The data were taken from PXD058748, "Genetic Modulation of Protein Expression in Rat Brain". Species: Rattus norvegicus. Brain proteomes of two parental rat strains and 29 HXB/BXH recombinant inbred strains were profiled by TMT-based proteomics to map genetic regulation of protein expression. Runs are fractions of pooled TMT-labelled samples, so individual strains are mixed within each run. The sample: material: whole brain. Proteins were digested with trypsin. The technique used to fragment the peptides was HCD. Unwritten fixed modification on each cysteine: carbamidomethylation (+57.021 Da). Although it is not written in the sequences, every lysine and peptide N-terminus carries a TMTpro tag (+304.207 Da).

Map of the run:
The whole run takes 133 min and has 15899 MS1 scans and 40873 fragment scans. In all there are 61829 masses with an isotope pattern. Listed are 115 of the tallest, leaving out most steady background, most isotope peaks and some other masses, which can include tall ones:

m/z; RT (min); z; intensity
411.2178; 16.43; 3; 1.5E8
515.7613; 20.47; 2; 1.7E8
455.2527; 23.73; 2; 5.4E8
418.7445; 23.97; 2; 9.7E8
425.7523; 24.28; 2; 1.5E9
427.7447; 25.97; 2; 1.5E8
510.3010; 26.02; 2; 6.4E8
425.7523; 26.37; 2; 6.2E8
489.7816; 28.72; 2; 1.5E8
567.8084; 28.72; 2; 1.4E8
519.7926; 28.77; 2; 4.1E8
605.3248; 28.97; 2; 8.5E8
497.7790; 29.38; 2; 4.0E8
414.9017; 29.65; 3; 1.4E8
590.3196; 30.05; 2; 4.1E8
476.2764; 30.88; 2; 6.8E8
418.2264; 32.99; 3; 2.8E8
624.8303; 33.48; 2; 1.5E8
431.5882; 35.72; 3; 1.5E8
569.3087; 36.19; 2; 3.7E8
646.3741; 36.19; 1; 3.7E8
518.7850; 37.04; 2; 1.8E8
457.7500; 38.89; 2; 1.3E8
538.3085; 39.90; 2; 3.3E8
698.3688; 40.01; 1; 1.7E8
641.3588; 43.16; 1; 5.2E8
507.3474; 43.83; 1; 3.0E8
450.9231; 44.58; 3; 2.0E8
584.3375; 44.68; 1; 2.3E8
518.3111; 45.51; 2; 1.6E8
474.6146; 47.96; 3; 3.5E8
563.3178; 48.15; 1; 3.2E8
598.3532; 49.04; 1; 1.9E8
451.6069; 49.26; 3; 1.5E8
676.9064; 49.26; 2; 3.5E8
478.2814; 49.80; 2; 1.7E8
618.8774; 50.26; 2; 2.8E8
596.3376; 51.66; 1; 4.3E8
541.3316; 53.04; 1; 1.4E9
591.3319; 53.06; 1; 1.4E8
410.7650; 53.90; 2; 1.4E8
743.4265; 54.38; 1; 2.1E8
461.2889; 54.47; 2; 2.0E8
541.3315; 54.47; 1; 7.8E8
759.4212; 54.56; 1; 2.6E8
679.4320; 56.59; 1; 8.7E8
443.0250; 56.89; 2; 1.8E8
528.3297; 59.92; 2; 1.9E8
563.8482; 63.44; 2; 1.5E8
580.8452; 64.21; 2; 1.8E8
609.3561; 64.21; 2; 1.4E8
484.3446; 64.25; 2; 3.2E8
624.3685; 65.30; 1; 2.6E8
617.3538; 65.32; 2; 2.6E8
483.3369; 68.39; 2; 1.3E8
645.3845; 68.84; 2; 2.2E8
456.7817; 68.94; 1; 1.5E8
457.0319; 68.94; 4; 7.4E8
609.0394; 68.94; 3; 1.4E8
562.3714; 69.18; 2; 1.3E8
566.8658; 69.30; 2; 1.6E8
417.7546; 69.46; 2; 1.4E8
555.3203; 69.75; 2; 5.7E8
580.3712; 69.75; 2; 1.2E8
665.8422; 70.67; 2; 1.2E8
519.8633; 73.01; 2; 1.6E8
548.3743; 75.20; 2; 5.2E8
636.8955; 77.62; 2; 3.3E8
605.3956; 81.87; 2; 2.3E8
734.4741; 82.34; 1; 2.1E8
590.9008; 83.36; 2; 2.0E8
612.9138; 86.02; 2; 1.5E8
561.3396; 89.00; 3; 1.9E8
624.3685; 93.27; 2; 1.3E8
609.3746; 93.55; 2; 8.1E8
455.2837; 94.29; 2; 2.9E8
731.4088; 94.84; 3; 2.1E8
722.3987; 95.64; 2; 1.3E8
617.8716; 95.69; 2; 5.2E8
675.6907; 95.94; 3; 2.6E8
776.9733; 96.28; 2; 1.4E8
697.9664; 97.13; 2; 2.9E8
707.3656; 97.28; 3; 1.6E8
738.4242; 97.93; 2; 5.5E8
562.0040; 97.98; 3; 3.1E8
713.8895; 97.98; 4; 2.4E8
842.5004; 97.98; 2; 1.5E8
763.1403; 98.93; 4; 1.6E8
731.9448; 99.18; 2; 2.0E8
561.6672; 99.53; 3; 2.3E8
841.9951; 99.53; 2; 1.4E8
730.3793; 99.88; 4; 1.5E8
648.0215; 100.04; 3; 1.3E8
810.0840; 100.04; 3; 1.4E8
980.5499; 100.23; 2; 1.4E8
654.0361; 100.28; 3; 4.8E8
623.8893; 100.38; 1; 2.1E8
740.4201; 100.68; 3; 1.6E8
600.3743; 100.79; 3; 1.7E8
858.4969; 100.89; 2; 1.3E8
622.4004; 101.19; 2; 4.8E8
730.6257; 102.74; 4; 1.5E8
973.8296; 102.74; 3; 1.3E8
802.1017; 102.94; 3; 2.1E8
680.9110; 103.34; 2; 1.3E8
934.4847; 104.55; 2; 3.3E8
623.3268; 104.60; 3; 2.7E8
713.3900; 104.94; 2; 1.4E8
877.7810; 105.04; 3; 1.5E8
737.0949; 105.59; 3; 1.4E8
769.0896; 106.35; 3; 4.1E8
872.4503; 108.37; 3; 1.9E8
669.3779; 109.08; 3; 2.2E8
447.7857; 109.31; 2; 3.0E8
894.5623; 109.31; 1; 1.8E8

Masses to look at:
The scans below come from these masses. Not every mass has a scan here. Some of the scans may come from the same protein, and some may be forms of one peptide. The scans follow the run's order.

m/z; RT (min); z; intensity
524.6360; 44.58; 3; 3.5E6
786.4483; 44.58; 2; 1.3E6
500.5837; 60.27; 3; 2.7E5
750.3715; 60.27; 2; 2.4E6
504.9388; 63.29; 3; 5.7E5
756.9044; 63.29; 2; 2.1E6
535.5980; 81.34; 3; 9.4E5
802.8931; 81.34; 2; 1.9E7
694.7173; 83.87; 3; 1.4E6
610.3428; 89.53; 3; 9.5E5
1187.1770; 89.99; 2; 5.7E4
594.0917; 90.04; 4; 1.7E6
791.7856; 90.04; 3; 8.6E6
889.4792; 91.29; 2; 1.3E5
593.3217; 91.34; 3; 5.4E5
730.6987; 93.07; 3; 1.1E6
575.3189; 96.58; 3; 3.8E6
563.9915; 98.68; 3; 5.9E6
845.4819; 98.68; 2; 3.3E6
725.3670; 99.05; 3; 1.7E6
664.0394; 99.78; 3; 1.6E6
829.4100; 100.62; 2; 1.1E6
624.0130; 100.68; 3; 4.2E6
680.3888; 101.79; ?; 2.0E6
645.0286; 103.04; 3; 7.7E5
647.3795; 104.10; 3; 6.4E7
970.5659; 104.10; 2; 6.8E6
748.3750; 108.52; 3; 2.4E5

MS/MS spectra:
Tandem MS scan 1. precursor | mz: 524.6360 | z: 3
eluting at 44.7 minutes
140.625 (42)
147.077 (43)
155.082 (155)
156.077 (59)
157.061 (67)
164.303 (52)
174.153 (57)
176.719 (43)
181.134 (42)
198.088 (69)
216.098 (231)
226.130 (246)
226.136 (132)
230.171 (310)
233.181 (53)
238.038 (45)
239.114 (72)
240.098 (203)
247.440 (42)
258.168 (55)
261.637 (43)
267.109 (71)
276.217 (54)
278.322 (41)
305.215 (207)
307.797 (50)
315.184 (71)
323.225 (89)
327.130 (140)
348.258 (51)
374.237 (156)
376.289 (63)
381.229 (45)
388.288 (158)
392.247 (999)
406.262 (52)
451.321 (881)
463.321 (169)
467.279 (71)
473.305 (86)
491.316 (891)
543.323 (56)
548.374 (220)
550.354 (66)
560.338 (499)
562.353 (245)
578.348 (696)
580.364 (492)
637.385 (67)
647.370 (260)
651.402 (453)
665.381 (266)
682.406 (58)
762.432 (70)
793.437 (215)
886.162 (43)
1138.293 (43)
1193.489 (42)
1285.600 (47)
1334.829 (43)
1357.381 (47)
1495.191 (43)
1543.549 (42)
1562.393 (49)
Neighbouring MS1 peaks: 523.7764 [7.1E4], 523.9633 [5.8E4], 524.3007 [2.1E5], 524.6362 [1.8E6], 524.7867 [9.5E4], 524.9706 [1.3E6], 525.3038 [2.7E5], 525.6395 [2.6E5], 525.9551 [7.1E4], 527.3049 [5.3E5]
Call: SVSSQQAEK
Chance of being right: 0.99
Source protein: Protein piccolo (Pclo, Q9JKS6)
Labelled peaks: {"y1": 451.321, "y2": 580.364, "y3": 651.402, "b1": 392.247, "b2": 491.316, "b3": 578.348, "b4": 665.381, "b5": 793.437, "y2-H2O": 562.353, "y4-NH3": 762.432, "y4-H2O^2": 381.229, "b2-H2O": 473.305, "b3-H2O": 560.338, "b4-H2O": 647.370, "a2": 463.321, "a3": 550.354, "a4": 637.385, "internal-SQ-H2O": 198.088, "internal-SQ": 216.098, "intact tag": 305.215}

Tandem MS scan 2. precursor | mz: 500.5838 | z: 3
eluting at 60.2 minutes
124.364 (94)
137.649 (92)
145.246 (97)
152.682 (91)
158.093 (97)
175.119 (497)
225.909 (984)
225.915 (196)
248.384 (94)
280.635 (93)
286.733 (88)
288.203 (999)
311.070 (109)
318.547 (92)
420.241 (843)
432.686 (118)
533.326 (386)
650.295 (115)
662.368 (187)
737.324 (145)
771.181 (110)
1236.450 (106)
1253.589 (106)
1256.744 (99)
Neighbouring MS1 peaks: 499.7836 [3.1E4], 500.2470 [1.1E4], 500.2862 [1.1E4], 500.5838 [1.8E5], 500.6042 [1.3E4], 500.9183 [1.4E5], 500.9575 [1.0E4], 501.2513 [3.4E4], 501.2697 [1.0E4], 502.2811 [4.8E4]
Call: DLETSCSDIR
Chance of being right: 0.99
Source protein: Dynactin subunit 1 (Dctn1, P28023)
Labelled peaks: {"y1": 175.119, "y2": 288.203, "y5": 650.295, "y6": 737.324, "b1": 420.241, "b2": 533.326, "b3": 662.368, "y1-NH3": 158.093}

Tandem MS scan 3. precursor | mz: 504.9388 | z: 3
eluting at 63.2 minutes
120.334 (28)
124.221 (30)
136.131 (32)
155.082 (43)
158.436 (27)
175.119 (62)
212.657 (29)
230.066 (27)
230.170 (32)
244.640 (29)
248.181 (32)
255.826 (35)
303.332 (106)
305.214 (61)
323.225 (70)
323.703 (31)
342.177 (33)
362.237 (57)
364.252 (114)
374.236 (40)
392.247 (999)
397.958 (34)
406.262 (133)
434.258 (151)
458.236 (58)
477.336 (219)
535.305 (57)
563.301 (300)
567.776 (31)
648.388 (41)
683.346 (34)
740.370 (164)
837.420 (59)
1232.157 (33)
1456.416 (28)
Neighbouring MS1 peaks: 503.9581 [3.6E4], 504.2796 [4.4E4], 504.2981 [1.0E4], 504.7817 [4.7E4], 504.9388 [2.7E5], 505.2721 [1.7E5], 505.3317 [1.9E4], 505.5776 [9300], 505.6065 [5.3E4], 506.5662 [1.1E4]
Call: EELPGPQGPER
Chance of being right: 0.99
Source protein: NudC domain containing 3 (Nudcd3, A0A8I6A4I4)
Labelled peaks: {"y1": 175.119, "y4": 458.236, "y6": 683.346, "y6^2": 342.177, "y7": 740.370, "y8": 837.420, "b1": 434.258, "b2": 563.301, "a1": 406.262, "a2": 535.305, "a3": 648.388, "intact tag": 305.214}

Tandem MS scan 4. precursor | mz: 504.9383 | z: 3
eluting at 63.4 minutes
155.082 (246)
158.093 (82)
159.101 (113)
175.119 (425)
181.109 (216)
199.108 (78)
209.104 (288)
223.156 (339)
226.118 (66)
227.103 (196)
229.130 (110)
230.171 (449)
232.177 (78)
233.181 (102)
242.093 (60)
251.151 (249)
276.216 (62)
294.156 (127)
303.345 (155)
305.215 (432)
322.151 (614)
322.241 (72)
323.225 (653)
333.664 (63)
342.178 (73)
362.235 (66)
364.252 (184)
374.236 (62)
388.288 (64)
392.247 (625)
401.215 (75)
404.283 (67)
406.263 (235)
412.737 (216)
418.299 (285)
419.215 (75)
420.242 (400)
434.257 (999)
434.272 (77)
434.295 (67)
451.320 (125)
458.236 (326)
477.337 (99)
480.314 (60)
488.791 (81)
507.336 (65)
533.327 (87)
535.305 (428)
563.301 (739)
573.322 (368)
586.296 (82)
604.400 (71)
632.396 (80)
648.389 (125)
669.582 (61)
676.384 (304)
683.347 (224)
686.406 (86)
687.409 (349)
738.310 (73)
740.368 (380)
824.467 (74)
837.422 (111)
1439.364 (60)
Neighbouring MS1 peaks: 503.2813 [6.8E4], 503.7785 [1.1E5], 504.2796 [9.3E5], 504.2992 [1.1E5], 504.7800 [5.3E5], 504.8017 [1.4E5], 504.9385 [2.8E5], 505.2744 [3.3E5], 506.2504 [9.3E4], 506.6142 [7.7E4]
Same precursor as scan 3 and at about the same time. Recurring here: scan 3's b1, b2, y1, y4, y6, y6^2, y7 and y8.
Call: EELPGPQGPER
Chance of being right: 0.99
Source protein: NudC domain containing 3 (Nudcd3, A0A8I6A4I4)
Labelled peaks: {"y1": 175.119, "y3": 401.215, "y4": 458.236, "y5": 586.296, "y6": 683.347, "y6^2": 342.178, "y7": 740.368, "y8": 837.422, "y8^2": 419.215, "b1": 434.257, "b2": 563.301, "b3": 676.384, "y1-NH3": 158.093, "y6-NH3^2": 333.664, "a1": 406.263, "a2": 535.305, "a3": 648.389, "intact tag": 305.215}

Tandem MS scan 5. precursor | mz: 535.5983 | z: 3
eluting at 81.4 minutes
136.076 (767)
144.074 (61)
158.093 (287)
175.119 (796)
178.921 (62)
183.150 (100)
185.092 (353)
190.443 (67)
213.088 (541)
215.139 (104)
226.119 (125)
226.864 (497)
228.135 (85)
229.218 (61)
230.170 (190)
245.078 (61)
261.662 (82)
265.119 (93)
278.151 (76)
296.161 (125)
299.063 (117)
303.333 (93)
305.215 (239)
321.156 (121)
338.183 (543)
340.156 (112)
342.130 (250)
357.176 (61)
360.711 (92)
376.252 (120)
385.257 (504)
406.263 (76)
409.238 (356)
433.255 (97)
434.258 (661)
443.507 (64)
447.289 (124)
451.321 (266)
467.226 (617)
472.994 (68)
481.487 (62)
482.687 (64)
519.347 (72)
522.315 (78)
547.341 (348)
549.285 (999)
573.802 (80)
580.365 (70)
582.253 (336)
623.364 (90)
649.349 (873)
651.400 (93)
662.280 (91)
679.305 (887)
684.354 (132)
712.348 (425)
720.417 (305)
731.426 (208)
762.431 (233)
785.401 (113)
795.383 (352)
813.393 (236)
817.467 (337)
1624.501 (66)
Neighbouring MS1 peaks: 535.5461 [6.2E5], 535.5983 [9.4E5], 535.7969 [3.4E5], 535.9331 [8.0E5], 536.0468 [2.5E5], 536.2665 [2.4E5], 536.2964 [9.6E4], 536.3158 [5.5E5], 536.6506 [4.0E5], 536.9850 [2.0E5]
Call: EDYTIPDEYR
Chance of being right: 0.99
Source protein: Matrin 3 (Matr3, A0ABK0M5H9)
Labelled peaks: {"y1": 175.119, "y2": 338.183, "y3": 467.226, "y4": 582.253, "y5": 679.305, "y5^2": 340.156, "b1": 434.258, "b2": 549.285, "b3": 712.348, "b4": 813.393, "y1-NH3": 158.093, "y2-NH3": 321.156, "y5-NH3": 662.280, "b4-H2O": 795.383, "a1": 406.263, "a3": 684.354, "a4": 785.401, "internal-PD-CO": 185.092, "internal-PD": 213.088, "internal-TI": 215.139, "internal-DE": 245.078, "internal-YT": 265.119, "internal-PDE": 342.130, "Y immonium": 136.076, "intact tag": 305.215}

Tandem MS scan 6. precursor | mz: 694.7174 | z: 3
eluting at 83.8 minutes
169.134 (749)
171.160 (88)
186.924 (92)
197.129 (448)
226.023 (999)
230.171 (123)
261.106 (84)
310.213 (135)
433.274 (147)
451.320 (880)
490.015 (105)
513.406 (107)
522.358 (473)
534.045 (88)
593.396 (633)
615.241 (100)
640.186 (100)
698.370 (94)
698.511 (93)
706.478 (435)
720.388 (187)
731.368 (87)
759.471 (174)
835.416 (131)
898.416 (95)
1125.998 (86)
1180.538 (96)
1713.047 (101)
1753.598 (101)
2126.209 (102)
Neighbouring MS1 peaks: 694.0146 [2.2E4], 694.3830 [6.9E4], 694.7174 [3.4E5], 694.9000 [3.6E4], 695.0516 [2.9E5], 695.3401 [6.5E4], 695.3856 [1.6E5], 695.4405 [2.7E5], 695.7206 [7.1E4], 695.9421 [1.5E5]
Call: GATADDSGGGSPVLAAK
Chance of being right: 0.99
Source protein: Formin 2 (Fmn2, A0A8I6AUE2)
Labelled peaks: {"y1": 451.320, "y2": 522.358, "y3": 593.396, "y4": 706.478, "b2": 433.274, "b5": 720.388, "b6": 835.416, "b11": 1180.538, "internal-PV-CO": 169.134, "internal-PV": 197.129, "internal-PVL": 310.213}

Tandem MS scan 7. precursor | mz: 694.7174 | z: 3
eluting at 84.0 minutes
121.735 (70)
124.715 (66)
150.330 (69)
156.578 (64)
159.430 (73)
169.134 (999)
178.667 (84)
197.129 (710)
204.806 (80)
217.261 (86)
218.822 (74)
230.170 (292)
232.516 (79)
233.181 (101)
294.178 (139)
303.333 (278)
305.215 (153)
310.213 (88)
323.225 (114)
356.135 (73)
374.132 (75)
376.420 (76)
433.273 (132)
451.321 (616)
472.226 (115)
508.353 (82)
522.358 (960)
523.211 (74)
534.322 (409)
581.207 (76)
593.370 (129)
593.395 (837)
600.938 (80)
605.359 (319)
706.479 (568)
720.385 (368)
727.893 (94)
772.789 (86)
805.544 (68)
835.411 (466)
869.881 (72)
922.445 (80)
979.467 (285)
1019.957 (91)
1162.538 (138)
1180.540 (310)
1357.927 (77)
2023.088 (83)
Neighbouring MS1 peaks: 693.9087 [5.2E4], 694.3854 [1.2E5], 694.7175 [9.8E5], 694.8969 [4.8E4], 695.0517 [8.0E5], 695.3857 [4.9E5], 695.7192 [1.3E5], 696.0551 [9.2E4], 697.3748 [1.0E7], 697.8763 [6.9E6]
The same precursor as scan 6 and at about the same time. The peaks in common include that scan's b2, b5, b6, b11, y1, y2, y3 and y4.
Call: GATADDSGGGSPVLAAK
Chance of being right: 0.99
Source protein: Formin 2 (Fmn2, A0A8I6AUE2)
Labelled peaks: {"y1": 451.321, "y2": 522.358, "y3": 593.395, "y4": 706.479, "y5": 805.544, "b2": 433.273, "b3": 534.322, "b4": 605.359, "b5": 720.385, "b6": 835.411, "b7": 922.445, "b8": 979.467, "b11": 1180.540, "b11-H2O": 1162.538, "internal-PV-CO": 169.134, "internal-PV": 197.129, "internal-PVL": 310.213, "intact tag": 305.215}

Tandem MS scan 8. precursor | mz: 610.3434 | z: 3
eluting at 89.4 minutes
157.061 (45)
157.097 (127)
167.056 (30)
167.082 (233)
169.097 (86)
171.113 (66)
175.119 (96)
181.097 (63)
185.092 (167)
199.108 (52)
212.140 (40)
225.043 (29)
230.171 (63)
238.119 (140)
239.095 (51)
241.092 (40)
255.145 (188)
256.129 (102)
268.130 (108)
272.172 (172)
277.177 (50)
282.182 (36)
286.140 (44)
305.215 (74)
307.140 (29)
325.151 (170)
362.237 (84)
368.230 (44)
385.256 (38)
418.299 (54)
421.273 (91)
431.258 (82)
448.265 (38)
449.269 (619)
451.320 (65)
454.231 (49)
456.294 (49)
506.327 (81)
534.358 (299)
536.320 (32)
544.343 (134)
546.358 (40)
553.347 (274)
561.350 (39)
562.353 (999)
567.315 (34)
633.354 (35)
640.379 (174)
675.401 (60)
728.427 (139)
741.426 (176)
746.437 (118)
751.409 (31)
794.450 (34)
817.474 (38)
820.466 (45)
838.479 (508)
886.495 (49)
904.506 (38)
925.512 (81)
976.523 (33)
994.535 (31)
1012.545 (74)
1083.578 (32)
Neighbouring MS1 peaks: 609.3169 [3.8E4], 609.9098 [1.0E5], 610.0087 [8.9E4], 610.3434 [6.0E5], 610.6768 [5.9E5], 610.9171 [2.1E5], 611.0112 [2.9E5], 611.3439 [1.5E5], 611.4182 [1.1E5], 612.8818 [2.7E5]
Call: GSIPSASSPTSPALPR
Chance of being right: 0.99
Source protein: SH3 and multiple ankyrin repeat domains protein 1 (Shank1, Q9WV48)
Labelled peaks: {"y1": 175.119, "y2": 272.172, "y3": 385.256, "y4": 456.294, "y5": 553.347, "y5^2": 277.177, "y6": 640.379, "y7": 741.426, "y8": 838.479, "y9": 925.512, "y10": 1012.545, "y11": 1083.578, "b1": 362.237, "b2": 449.269, "b3": 562.353, "b5": 746.437, "b6": 817.474, "b7": 904.506, "y2-NH3": 255.145, "y3-NH3": 368.230, "y5-NH3": 536.320, "y8-H2O": 820.466, "y10-H2O": 994.535, "b2-H2O": 431.258, "b3-H2O": 544.343, "b5-H2O": 728.427, "b7-H2O": 886.495, "a2": 421.273, "a3": 534.358, "internal-PS-CO": 157.097, "internal-PS-H2O": 167.082, "internal-PA": 169.097, "internal-PT-CO": 171.113, "internal-PT-H2O": 181.097, "internal-PS": 185.092, "internal-PT": 199.108, "internal-PSA-H2O": 238.119, "internal-PSA": 256.129, "internal-SPT-H2O": 268.130, "internal-PAL": 282.182, "internal-SPT": 286.140, "internal-PTSPA": 454.231, "internal-PTSPAL": 567.315, "intact tag": 305.215}

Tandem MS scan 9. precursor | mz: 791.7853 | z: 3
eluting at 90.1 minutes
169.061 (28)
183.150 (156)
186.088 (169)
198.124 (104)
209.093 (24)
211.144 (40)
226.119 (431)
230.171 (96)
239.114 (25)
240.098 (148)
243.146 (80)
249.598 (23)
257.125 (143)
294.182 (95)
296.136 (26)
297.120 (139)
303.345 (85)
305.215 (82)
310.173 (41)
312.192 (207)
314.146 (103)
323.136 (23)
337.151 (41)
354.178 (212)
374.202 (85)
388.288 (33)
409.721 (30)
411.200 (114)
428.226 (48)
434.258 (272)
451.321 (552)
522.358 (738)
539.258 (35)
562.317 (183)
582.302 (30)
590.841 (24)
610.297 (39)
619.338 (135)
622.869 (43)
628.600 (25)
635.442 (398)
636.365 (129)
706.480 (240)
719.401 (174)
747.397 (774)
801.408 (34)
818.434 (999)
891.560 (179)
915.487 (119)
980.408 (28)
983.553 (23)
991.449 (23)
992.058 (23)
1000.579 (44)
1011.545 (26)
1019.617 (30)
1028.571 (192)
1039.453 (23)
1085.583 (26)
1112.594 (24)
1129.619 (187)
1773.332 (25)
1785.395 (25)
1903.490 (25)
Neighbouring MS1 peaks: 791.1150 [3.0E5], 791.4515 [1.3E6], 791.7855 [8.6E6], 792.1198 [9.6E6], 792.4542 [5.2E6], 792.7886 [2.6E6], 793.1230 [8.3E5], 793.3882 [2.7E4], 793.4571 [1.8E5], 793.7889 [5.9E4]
Call: EQGQAPITPQQGQALAK
Chance of being right: 0.99
Source protein: Rho-related GTP-binding protein RhoG (Rhog, Q32PX6)
Labelled peaks: {"y1": 451.321, "y2": 522.358, "y3": 635.442, "y4": 706.480, "y6": 891.560, "y7": 1019.617, "y9^2": 622.869, "b1": 434.258, "b2": 562.317, "b3": 619.338, "b4": 747.397, "b5": 818.434, "b6": 915.487, "b7": 1028.571, "b8": 1129.619, "b5-NH3": 801.408, "b7-NH3": 1011.545, "b8-NH3": 1112.594, "a4": 719.401, "a7": 1000.579, "internal-PI-CO": 183.150, "internal-QG": 186.088, "internal-PQ-CO": 198.124, "internal-PI": 211.144, "internal-PQ": 226.119, "internal-QQ": 257.125, "internal-PIT-H2O": 294.182, "internal-PIT": 312.192, "internal-QGQ": 314.146, "internal-PQQ": 354.178, "internal-PQQG": 411.200, "internal-PQQGQ": 539.258, "internal-PQQGQA": 610.297, "intact tag": 305.215}

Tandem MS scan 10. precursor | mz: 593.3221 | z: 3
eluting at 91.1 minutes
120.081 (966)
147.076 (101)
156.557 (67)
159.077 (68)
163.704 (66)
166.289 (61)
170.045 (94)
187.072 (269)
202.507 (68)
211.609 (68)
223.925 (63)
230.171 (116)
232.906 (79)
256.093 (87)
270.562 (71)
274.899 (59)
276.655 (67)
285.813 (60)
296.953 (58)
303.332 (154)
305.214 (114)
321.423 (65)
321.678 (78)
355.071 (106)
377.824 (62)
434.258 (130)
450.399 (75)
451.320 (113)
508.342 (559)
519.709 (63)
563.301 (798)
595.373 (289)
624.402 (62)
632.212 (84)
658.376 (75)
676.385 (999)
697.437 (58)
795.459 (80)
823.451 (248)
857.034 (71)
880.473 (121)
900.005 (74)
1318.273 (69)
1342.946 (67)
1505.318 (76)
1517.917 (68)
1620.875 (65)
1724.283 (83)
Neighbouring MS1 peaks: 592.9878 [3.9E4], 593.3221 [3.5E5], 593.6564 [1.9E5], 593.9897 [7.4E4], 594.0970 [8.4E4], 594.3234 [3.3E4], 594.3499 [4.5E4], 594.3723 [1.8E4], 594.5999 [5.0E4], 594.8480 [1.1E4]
Call: EELFGESSSGK
Chance of being right: 0.99
Source protein: Syntaxin-binding protein 5 (Stxbp5, Q9WU70)
Labelled peaks: {"y1": 451.320, "y2": 508.342, "y3": 595.373, "b1": 434.258, "b2": 563.301, "b3": 676.385, "b4": 823.451, "b5": 880.473, "b3-H2O": 658.376, "a4": 795.459, "internal-GE-CO": 159.077, "internal-GE": 187.072, "F immonium": 120.081, "intact tag": 305.214}

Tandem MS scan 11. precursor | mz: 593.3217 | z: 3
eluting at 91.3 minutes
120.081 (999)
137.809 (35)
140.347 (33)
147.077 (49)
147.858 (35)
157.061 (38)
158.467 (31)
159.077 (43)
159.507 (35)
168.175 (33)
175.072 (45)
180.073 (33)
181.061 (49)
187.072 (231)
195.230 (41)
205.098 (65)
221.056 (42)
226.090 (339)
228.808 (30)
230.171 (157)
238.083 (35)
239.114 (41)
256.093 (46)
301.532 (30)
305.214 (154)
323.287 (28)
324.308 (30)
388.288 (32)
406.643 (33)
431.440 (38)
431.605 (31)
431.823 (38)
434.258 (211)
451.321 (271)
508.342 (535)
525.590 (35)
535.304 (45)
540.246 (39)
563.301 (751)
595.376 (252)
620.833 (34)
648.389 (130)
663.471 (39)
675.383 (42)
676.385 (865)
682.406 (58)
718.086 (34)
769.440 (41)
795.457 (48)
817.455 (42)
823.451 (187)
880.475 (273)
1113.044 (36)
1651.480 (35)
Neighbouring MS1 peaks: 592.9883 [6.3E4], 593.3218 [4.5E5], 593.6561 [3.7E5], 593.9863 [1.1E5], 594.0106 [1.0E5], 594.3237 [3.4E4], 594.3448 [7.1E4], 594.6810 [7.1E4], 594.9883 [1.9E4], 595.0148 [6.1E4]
The same precursor as scan 10 and at about the same time. Recurring here: scan 10's b1, b2, b3, b4, b5, y1, y2 and y3.
Call: EELFGESSSGK
Chance of being right: 0.99
Source protein: Syntaxin-binding protein 5 (Stxbp5, Q9WU70)
Labelled peaks: {"y1": 451.321, "y2": 508.342, "y3": 595.376, "y4": 682.406, "y5": 769.440, "b1": 434.258, "b2": 563.301, "b3": 676.385, "b4": 823.451, "b5": 880.475, "a2": 535.304, "a3": 648.389, "a4": 795.457, "internal-SS-CO": 147.077, "internal-SS-H2O": 157.061, "internal-GE-CO": 159.077, "internal-SS": 175.072, "internal-GE": 187.072, "internal-FG": 205.098, "F immonium": 120.081, "intact tag": 305.214}

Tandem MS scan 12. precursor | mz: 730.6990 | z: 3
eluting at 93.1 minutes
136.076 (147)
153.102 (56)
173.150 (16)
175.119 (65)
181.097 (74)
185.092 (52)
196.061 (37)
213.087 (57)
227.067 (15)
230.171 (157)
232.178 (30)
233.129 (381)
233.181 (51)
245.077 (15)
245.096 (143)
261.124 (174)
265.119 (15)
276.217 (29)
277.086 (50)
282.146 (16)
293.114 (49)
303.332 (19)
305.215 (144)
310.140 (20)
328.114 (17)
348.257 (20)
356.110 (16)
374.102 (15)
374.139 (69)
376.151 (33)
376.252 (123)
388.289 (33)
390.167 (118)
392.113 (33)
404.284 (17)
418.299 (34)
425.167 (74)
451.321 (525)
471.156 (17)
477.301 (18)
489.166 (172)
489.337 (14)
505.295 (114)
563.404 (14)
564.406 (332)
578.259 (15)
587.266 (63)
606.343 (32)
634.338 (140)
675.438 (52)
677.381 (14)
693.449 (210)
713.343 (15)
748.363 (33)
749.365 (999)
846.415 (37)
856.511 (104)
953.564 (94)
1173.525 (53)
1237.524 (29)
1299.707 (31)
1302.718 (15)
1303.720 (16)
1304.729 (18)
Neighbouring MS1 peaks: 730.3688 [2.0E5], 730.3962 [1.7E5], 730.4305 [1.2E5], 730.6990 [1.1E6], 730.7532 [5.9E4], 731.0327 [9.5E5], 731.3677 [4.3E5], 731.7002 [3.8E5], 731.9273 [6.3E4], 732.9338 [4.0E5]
Call: AEEDPM[Oxidation]EDPYELK
Chance of being right: 0.99
Source protein: a variant or close relative of Protein piccolo (Pclo, Q9JKS6)
Labelled peaks: {"y1": 451.321, "y2": 564.406, "y3": 693.449, "y4": 856.511, "y5": 953.564, "b1": 376.252, "b2": 505.295, "b3": 634.338, "b4": 749.365, "b5": 846.415, "b8": 1237.524, "y3-H2O": 675.438, "b8-CH4SO": 1173.525, "a1": 348.257, "a2": 477.301, "a3": 606.343, "internal-DP-CO": 185.092, "internal-DP": 213.087, "internal-ED-H2O": 227.067, "internal-PY-CO": 233.129, "internal-ED": 245.077, "internal-PM[Oxidation]": 245.096, "internal-PY": 261.124, "internal-YE-CO": 265.119, "internal-M[Oxidation]E": 277.086, "internal-YE": 293.114, "internal-M[Oxidation]ED-H2O": 374.102, "internal-PM[Oxidation]E": 374.139, "internal-DPY": 376.151, "internal-PYE": 390.167, "internal-M[Oxidation]ED": 392.113, "internal-EDPM[Oxidation]": 489.166, "Y immonium": 136.076, "intact tag": 305.215}

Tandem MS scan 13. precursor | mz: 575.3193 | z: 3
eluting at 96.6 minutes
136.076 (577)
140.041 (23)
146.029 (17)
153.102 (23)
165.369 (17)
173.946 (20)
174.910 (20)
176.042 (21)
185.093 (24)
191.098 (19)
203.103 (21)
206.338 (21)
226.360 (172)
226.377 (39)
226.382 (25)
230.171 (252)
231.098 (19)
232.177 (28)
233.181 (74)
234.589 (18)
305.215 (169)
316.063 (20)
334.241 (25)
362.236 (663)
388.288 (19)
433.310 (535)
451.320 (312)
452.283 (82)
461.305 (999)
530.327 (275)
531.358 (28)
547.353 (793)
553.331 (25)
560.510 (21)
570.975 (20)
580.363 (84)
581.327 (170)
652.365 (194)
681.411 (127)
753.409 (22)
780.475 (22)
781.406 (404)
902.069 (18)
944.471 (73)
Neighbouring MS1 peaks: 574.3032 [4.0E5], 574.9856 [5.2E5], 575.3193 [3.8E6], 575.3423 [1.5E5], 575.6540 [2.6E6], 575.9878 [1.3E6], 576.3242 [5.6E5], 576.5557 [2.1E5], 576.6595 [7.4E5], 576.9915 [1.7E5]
Call: FEAEYVTEK
Chance of being right: 0.99
Source protein: Motile sperm domain-containing protein 2 (Mospd2, A0A0G2K8D1)
Labelled peaks: {"y1": 451.320, "y2": 580.363, "y3": 681.411, "y4": 780.475, "b1": 452.283, "b2": 581.327, "b3": 652.365, "b4": 781.406, "b5": 944.471, "y1-H2O": 433.310, "a2": 553.331, "a4": 753.409, "Y immonium": 136.076, "intact tag": 305.215}

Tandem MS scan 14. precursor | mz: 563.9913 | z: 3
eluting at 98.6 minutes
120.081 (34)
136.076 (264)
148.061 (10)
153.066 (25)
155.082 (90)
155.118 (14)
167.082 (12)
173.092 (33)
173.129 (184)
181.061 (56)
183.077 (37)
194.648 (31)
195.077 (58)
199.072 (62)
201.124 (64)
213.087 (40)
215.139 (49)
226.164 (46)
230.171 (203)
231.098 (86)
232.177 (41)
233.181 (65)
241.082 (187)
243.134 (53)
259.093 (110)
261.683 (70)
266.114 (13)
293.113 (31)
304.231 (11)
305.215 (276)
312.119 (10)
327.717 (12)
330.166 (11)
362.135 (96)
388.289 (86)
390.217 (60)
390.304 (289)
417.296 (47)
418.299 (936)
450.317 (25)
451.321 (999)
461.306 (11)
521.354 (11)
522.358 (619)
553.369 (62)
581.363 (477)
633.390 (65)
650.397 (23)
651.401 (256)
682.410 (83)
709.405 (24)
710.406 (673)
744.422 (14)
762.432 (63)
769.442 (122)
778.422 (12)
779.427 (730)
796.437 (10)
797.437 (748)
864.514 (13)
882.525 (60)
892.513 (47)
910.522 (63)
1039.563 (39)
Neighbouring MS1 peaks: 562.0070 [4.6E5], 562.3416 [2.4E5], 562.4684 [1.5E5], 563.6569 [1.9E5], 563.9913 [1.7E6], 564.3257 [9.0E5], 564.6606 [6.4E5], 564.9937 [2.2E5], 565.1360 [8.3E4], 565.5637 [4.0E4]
Call: IYESIEEAK
Chance of being right: 0.99
Source protein: Rho-associated protein kinase 2 (Rock2, Q62868)
Labelled peaks: {"y1": 451.321, "y1^2": 226.164, "y2": 522.358, "y2^2": 261.683, "y3": 651.401, "b1": 418.299, "b2": 581.363, "b3": 710.406, "b4": 797.437, "b5": 910.522, "b6": 1039.563, "y3-H2O": 633.390, "y4-H2O": 762.432, "b4-H2O": 779.427, "b5-H2O": 892.513, "a1": 390.304, "a2": 553.369, "a3": 682.410, "a4": 769.442, "a5": 882.525, "internal-SI-CO": 173.129, "internal-SI": 201.124, "internal-IE-CO": 215.139, "internal-EE-CO": 231.098, "internal-EE-H2O": 241.082, "internal-IE": 243.134, "internal-EE": 259.093, "internal-YE": 293.113, "internal-ESI": 330.166, "Y immonium": 136.076, "intact tag": 305.215}

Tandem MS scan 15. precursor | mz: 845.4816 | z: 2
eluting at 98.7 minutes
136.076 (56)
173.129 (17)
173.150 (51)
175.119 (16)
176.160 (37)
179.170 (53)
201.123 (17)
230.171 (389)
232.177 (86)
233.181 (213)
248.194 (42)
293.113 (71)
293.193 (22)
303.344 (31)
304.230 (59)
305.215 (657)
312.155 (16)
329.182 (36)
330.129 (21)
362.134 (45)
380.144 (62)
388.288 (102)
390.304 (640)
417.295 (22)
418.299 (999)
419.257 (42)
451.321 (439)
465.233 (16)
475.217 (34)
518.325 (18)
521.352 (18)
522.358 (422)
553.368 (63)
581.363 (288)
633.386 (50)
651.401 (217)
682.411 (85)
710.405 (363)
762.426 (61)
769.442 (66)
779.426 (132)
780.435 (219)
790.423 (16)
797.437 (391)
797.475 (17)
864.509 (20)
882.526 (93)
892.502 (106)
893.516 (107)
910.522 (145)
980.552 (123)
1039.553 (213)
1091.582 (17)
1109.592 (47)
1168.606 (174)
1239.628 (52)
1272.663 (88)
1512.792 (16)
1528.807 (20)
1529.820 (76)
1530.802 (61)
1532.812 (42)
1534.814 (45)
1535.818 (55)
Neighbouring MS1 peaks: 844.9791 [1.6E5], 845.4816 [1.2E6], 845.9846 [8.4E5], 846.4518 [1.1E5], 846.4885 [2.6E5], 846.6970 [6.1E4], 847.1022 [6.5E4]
Same neutral mass as scan 14, at another charge and at about the same time. Shared peaks include that scan's b1, b2, b3, b4, b5, y1, y2 and y3.
Call: IYESIEEAK
Chance of being right: 0.99
Source protein: Rho-associated protein kinase 2 (Rock2, Q62868)
Labelled peaks: {"y1": 451.321, "y2": 522.358, "y3": 651.401, "y4": 780.435, "y6": 980.552, "y7": 1109.592, "y8": 1272.663, "b1": 418.299, "b2": 581.363, "b3": 710.405, "b4": 797.437, "b5": 910.522, "b7": 1168.606, "y3-H2O": 633.386, "y4-H2O": 762.426, "y7-H2O": 1091.582, "b4-H2O": 779.426, "b5-H2O": 892.502, "a1": 390.304, "a2": 553.368, "a3": 682.411, "a4": 769.442, "a5": 882.526, "internal-SI-CO": 173.129, "internal-SI": 201.123, "internal-YE": 293.113, "internal-EEA": 330.129, "internal-YES-H2O": 362.134, "internal-YES": 380.144, "Y immonium": 136.076, "intact tag": 305.215}

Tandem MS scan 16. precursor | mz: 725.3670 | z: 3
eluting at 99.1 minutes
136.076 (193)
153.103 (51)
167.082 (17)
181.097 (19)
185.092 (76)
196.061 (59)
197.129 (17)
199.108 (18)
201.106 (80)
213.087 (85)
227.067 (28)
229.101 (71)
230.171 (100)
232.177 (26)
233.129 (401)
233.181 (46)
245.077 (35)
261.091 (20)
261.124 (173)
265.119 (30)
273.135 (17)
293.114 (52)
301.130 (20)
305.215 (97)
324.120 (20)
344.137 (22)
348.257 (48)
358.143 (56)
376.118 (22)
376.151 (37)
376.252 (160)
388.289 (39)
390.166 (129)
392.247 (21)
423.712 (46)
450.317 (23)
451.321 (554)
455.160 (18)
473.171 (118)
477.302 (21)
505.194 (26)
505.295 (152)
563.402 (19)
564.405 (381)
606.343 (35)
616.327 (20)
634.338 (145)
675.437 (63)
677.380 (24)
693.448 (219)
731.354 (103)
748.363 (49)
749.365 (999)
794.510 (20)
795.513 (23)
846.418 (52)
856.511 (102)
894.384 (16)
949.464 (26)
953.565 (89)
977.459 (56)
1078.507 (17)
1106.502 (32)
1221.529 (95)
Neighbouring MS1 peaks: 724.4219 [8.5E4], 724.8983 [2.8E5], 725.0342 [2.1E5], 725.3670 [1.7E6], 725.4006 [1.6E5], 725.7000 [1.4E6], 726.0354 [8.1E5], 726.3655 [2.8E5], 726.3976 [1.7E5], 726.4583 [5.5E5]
Compared with scan 12, the neutral mass is about 16.00 Da lighter. Recurring here: scan 12's b3, b4, b5, y1, y2, y3, y4 and y5. Shifted by that mass: scan 12's b8 to 1221.529.
Call: AEEDPMEDPYELK
Chance of being right: 0.99
Source protein: a variant or close relative of Protein piccolo (Pclo, Q9JKS6)
Labelled peaks: {"y1": 451.321, "y2": 564.405, "y3": 693.448, "y4": 856.511, "y5": 953.565, "b1": 376.252, "b2": 505.295, "b3": 634.338, "b4": 749.365, "b5": 846.418, "b6": 977.459, "b7": 1106.502, "b8": 1221.529, "y3-H2O": 675.437, "b3-H2O": 616.327, "b4-H2O": 731.354, "a1": 348.257, "a2": 477.302, "a3": 606.343, "a6": 949.464, "a7": 1078.507, "internal-DP-CO": 185.092, "internal-PM-CO": 201.106, "internal-DP": 213.087, "internal-ED-H2O": 227.067, "internal-PM": 229.101, "internal-PY-CO": 233.129, "internal-ED": 245.077, "internal-ME": 261.091, "internal-PY": 261.124, "internal-YE-CO": 265.119, "internal-YE": 293.114, "internal-PME": 358.143, "internal-MED": 376.118, "internal-DPY": 376.151, "internal-PYE": 390.166, "internal-EDPM": 473.171, "internal-EDPY": 505.194, "Y immonium": 136.076, "intact tag": 305.215}

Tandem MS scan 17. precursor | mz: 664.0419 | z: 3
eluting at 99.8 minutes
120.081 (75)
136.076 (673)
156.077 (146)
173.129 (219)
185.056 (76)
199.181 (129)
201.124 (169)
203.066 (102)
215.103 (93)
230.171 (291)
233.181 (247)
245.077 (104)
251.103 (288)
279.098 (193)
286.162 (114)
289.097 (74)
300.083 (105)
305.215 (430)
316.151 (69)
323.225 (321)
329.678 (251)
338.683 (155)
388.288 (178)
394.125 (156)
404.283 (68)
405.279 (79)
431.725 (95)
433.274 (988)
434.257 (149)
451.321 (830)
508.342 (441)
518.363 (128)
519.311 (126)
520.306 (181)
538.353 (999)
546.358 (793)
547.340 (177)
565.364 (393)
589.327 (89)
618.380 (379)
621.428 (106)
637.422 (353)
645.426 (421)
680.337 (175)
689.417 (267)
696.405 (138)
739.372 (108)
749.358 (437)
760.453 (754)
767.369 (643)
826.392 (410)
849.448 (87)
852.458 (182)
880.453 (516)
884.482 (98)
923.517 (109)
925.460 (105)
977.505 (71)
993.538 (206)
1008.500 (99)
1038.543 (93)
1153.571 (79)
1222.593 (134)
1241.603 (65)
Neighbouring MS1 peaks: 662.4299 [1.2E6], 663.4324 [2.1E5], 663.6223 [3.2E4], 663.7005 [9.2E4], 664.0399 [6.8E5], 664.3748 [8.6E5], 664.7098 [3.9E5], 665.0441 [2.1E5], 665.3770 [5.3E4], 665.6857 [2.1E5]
Call: QSCSILISTMNK
Chance of being right: 0.90
Source protein: Dynactin subunit 1 (Dctn1, P28023)
Labelled peaks: {"y1": 451.321, "y2": 565.364, "y3": 696.405, "y5": 884.482, "b1": 433.274, "b2": 520.306, "b3": 680.337, "b4": 767.369, "b5": 880.453, "b6": 993.538, "b4-H2O": 749.358, "a1": 405.279, "a4": 739.372, "a5": 852.458, "intact tag": 305.215}

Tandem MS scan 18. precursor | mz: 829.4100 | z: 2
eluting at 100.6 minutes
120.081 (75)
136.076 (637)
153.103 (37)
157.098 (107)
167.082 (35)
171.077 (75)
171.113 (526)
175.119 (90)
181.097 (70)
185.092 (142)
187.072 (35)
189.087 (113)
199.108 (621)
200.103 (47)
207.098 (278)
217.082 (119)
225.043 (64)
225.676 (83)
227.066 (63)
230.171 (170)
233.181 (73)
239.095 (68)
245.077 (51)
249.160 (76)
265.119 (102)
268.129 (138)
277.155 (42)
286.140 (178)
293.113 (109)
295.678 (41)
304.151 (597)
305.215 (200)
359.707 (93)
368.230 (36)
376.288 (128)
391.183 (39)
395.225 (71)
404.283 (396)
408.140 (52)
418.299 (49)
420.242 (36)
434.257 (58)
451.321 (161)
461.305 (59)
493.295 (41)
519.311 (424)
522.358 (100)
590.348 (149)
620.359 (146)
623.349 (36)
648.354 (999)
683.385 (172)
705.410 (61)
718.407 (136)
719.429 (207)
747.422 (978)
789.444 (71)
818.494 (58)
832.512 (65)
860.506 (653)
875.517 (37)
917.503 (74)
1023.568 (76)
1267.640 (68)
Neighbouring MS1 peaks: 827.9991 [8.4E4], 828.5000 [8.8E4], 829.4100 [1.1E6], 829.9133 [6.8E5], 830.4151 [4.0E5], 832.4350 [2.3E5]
Call: VDEVLYEDSPTS
Chance of being right: 0.99
Source protein: 5-formyltetrahydrofolate cyclo-ligase (Mthfs, A6I201)
Labelled peaks: {"y2": 207.098, "y3": 304.151, "y4": 391.183, "b1": 404.283, "b2": 519.311, "b3": 648.354, "b4": 747.422, "b5": 860.506, "b6": 1023.568, "b8": 1267.640, "y2-H2O": 189.087, "y3-H2O": 286.140, "a1": 376.288, "a3": 620.359, "a4": 719.429, "a5": 832.512, "internal-SP-CO": 157.098, "internal-SP-H2O": 167.082, "internal-PT-CO": 171.113, "internal-PT-H2O": 181.097, "internal-SP": 185.092, "internal-PT": 199.108, "internal-DE-CO": 217.082, "internal-DE-H2O": 227.066, "internal-DE": 245.077, "internal-LY-CO": 249.160, "internal-YE-CO": 265.119, "internal-LY": 277.155, "internal-YE": 293.113, "internal-YED": 408.140, "Y immonium": 136.076, "intact tag": 305.215}

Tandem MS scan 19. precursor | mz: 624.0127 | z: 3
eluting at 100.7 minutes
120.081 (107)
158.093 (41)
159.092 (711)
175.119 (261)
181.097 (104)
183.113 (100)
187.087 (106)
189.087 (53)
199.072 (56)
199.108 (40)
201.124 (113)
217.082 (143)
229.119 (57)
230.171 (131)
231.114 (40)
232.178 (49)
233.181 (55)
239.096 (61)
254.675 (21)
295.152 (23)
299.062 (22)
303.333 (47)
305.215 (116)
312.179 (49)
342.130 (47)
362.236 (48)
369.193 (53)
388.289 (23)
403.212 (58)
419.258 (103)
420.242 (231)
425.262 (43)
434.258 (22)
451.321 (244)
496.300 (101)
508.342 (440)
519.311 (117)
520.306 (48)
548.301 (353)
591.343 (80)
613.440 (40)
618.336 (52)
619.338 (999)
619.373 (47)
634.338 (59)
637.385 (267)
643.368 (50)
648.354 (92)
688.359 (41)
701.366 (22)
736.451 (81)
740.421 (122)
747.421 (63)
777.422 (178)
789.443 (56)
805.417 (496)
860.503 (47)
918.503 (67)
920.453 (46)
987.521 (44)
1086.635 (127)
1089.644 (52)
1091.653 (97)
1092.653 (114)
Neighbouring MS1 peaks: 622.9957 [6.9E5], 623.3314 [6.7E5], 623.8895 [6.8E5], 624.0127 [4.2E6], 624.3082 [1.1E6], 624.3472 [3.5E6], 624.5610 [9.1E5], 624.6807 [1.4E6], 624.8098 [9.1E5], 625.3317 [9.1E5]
Call: NEAWLSEVEGK
Chance of being right: 0.99
Source protein: Formin-binding protein 1-like (Fnbp1l, Q2HWF0)
Labelled peaks: {"y1": 451.321, "y2": 508.342, "y2^2": 254.675, "y3": 637.385, "y4": 736.451, "b1": 419.258, "b2": 548.301, "b3": 619.338, "b4": 805.417, "b5": 918.503, "y3-H2O": 619.373, "b6-H2O": 987.521, "a2": 520.306, "a3": 591.343, "a4": 777.422, "p-NH3^3": 618.336, "internal-LS-H2O": 183.113, "internal-SE-CO": 189.087, "internal-SE-H2O": 199.072, "internal-LS": 201.124, "internal-SE": 217.082, "internal-EV": 229.119, "W immonium": 159.092, "intact tag": 305.215}

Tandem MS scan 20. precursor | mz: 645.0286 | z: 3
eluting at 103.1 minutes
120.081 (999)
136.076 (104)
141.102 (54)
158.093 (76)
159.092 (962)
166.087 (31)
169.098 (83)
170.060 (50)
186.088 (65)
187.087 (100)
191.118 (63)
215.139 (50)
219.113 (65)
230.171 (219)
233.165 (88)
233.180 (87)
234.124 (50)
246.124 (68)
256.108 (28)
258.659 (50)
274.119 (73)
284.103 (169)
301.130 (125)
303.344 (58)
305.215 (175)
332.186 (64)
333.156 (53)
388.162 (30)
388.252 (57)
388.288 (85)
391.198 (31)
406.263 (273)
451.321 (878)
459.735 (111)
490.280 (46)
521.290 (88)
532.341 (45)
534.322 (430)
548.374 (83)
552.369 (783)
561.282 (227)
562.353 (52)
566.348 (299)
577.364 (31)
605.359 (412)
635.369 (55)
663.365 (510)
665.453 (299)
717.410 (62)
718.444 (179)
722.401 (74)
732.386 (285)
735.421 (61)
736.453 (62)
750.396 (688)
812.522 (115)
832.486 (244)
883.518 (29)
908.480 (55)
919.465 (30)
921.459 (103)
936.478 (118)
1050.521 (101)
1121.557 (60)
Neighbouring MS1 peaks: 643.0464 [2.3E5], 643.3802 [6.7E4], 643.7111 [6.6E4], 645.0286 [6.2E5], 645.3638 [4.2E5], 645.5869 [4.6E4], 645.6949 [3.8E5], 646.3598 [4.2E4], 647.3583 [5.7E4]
Call: TQESWNAFLTK
Chance of being right: 0.99
Source protein: Trafficking protein particle complex subunit 10 (Trappc10, F1MAQ4)
Labelled peaks: {"y1": 451.321, "y2": 552.369, "y3": 665.453, "y4": 812.522, "b1": 406.263, "b2": 534.322, "b3": 663.365, "b4": 750.396, "b5": 936.478, "b6": 1050.521, "b7": 1121.557, "b4-H2O": 732.386, "a3": 635.369, "a4": 722.401, "a5": 908.480, "internal-NA-CO": 158.093, "internal-NA": 186.088, "internal-AF-CO": 191.118, "internal-LT": 215.139, "internal-AF": 219.113, "internal-SW-CO": 246.124, "internal-SW-H2O": 256.108, "internal-SW": 274.119, "internal-WN": 301.130, "internal-NAF": 333.156, "internal-SWN": 388.162, "F immonium": 120.081, "W immonium": 159.092, "intact tag": 305.215}

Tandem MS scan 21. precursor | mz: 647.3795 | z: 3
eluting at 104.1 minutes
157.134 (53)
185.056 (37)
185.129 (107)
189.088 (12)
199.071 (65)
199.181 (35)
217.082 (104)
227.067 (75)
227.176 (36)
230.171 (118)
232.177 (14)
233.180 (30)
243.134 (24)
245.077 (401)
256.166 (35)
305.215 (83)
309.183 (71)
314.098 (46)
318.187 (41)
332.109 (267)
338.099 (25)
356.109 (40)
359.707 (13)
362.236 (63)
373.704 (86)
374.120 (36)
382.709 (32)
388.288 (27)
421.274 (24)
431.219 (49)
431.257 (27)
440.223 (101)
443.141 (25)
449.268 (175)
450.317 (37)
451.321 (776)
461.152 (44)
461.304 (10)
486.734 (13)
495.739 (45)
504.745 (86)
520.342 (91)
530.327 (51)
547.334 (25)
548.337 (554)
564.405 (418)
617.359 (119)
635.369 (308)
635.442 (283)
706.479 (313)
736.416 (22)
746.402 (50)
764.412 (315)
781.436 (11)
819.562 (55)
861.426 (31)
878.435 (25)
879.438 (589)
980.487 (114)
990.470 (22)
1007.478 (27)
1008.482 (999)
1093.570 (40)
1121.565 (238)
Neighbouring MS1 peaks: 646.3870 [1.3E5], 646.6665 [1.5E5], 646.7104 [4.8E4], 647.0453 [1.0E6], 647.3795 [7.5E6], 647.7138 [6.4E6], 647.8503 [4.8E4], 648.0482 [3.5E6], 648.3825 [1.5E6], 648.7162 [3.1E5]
Call: GSVSEDELIAAIK
Chance of being right: 0.99
Source protein: Reticulon-1 (Rtn1, Q64548)
Labelled peaks: {"y1": 451.321, "y2": 564.405, "y3": 635.442, "y4": 706.479, "y5": 819.562, "b1": 362.236, "b2": 449.268, "b3": 548.337, "b4": 635.369, "b5": 764.412, "b6": 879.438, "b7": 1008.482, "b8": 1121.565, "y12-NH3^2": 781.436, "b2-H2O": 431.257, "b3-H2O": 530.327, "b4-H2O": 617.359, "b5-H2O": 746.402, "b6-H2O": 861.426, "b7-H2O": 990.470, "a2": 421.274, "a3": 520.342, "a5": 736.416, "a7": 980.487, "a8": 1093.570, "internal-IA-CO": 157.134, "internal-IA": 185.129, "internal-SE-CO": 189.088, "internal-SE-H2O": 199.071, "internal-LI-CO": 199.181, "internal-SE": 217.082, "internal-ED-H2O": 227.067, "internal-LI": 227.176, "internal-EL": 243.134, "internal-ED": 245.077, "internal-IAA": 256.166, "internal-SED-H2O": 314.098, "internal-SED": 332.109, "internal-EDE-H2O": 356.109, "internal-EDE": 374.120, "internal-SEDE": 461.152, "intact tag": 305.215}

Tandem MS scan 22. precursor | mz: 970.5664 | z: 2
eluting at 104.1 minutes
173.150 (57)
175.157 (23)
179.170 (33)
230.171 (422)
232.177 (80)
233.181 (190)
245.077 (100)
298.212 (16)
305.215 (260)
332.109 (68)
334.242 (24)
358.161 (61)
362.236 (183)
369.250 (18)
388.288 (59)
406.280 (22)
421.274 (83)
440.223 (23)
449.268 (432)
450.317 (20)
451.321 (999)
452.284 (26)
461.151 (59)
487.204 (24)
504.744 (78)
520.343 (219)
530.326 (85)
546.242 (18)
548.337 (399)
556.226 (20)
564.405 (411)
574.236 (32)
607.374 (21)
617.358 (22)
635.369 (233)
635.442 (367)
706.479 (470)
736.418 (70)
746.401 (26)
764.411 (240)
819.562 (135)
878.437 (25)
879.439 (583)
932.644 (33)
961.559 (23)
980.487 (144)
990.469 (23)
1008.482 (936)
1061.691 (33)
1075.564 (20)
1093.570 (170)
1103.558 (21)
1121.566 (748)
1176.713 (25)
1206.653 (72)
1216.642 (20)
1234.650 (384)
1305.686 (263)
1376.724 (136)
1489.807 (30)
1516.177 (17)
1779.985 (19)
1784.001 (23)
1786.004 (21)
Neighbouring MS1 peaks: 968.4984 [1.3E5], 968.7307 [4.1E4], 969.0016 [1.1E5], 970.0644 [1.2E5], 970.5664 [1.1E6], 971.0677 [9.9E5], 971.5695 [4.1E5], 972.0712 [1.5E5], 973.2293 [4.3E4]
The same neutral mass as scan 21, at another charge and at about the same time. Recurring here: scan 21's b6, b7, b8, y1, y2, y3, y4 and y5.
Call: GSVSEDELIAAIK
Chance of being right: 0.99
Source protein: Reticulon-1 (Rtn1, Q64548)
Labelled peaks: {"y1": 451.321, "y2": 564.405, "y3": 635.442, "y4": 706.479, "y5": 819.562, "y6": 932.644, "y7": 1061.691, "y8": 1176.713, "b1": 362.236, "b2": 449.268, "b3": 548.337, "b4": 635.369, "b5": 764.411, "b6": 879.439, "b7": 1008.482, "b8": 1121.566, "b9": 1234.650, "b10": 1305.686, "b11": 1376.724, "b12": 1489.807, "b3-H2O": 530.326, "b4-H2O": 617.358, "b5-H2O": 746.401, "b7-H2O": 990.469, "b8-H2O": 1103.558, "b9-H2O": 1216.642, "a1": 334.242, "a2": 421.274, "a3": 520.343, "a4": 607.374, "a5": 736.418, "a7": 980.487, "a8": 1093.570, "a9": 1206.653, "p-H2O^2": 961.559, "internal-ED": 245.077, "internal-LIA": 298.212, "internal-SED": 332.109, "internal-DEL": 358.161, "internal-LIAA": 369.250, "internal-SEDE": 461.151, "internal-EDEL": 487.204, "intact tag": 305.215}

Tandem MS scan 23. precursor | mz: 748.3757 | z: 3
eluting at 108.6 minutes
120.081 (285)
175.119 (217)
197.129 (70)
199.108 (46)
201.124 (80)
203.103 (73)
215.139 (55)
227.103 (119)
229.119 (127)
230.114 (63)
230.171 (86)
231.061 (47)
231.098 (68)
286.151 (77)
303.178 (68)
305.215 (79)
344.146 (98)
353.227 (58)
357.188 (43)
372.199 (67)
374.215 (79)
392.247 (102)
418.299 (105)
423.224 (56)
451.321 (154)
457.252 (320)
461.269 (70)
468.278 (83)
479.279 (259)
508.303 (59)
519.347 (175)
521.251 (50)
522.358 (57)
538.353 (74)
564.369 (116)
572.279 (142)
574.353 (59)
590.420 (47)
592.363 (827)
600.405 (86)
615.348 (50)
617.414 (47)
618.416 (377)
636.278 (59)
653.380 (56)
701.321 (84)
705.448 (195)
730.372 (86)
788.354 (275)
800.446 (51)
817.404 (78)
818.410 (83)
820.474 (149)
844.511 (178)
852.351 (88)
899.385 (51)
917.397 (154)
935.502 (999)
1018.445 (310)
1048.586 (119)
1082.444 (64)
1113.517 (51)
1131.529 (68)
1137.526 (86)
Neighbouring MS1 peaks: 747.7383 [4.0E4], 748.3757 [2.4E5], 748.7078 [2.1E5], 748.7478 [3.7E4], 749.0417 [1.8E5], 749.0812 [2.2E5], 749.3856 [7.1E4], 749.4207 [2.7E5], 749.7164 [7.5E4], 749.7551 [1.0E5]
Call: SSLLDDLLTESEDM[Oxidation]AQR
Chance of being right: 0.99
Source protein: Dynamin-1-like protein (Dnm1l, O35303)
Labelled peaks: {"y1": 175.119, "y2": 303.178, "y3": 374.215, "y4": 521.251, "y5": 636.278, "y7": 852.351, "y9": 1082.444, "b1": 392.247, "b2": 479.279, "b3": 592.363, "b4": 705.448, "b5": 820.474, "b6": 935.502, "b7": 1048.586, "y2-NH3": 286.151, "y3-NH3": 357.188, "y4-CH4SO": 457.252, "y5-CH4SO": 572.279, "y6-CH4SO": 701.321, "y7-CH4SO": 788.354, "y8-CH4SO": 917.397, "y9-CH4SO": 1018.445, "y10-CH4SO": 1131.529, "b2-H2O": 461.269, "b3-H2O": 574.353, "a3": 564.369, "internal-LT-H2O": 197.129, "internal-SL": 201.124, "internal-TE-CO": 203.103, "internal-LT": 215.139, "internal-LD": 229.119, "internal-DD": 231.061, "internal-TE": 231.098, "internal-LDD": 344.146, "intact tag": 305.215}

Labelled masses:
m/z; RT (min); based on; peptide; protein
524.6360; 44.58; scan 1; SVSSQQAEK; Pclo
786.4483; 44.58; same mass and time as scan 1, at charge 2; SVSSQQAEK; Pclo
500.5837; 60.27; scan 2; DLETSCSDIR; Dctn1
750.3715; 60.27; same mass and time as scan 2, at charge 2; DLETSCSDIR; Dctn1
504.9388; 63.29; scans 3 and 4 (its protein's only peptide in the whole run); EELPGPQGPER; Nudcd3 (rests on one peptide)
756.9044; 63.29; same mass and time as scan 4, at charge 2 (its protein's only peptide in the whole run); EELPGPQGPER; Nudcd3 (rests on one peptide)
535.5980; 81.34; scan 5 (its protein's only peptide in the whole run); EDYTIPDEYR; Matr3 (rests on one peptide)
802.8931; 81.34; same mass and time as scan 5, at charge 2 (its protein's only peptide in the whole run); EDYTIPDEYR; Matr3 (rests on one peptide)
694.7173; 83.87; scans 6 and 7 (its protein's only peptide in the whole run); GATADDSGGGSPVLAAK; Fmn2 (rests on one peptide)
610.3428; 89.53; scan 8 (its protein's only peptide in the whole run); GSIPSASSPTSPALPR; Shank1 (rests on one peptide)
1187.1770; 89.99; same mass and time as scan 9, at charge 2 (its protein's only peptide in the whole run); EQGQAPITPQQGQALAK; Rhog (rests on one peptide)
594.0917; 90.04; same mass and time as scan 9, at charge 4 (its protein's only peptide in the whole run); EQGQAPITPQQGQALAK; Rhog (rests on one peptide)
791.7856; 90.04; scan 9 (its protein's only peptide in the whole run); EQGQAPITPQQGQALAK; Rhog (rests on one peptide)
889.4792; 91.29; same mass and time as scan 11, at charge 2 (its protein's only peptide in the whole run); EELFGESSSGK; Stxbp5 (rests on one peptide)
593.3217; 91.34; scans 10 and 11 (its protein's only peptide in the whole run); EELFGESSSGK; Stxbp5 (rests on one peptide)
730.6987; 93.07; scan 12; AEEDPM[Oxidation]EDPYELK; a variant or close relative of Pclo
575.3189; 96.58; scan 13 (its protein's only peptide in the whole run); FEAEYVTEK; Mospd2 (rests on one peptide)
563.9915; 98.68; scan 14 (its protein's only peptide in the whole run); IYESIEEAK; Rock2 (rests on one peptide)
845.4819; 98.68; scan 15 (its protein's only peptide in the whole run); IYESIEEAK; Rock2 (rests on one peptide)
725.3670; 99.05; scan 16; AEEDPMEDPYELK; a variant or close relative of Pclo
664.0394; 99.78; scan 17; QSCSILISTMNK; Dctn1
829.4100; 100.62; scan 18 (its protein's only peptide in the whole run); VDEVLYEDSPTS; Mthfs (rests on one peptide)
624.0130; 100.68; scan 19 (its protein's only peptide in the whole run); NEAWLSEVEGK; Fnbp1l (rests on one peptide)
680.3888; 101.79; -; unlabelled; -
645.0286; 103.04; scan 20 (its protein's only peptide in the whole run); TQESWNAFLTK; Trappc10 (rests on one peptide)
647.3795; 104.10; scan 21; GSVSEDELIAAIK; Rtn1
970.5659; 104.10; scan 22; GSVSEDELIAAIK; Rtn1
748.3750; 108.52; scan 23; SSLLDDLLTESEDM[Oxidation]AQR; Dnm1l

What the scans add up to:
- Scans 1, 12 and 16: 2 peptides of Protein piccolo (Pclo, Q9JKS6) or of its close relatives.
- Scans 2 and 17: 2 peptides of Dynactin subunit 1 (Dctn1, P28023). These scans cover residues 785-794 and 890-901 of its 1280 residues.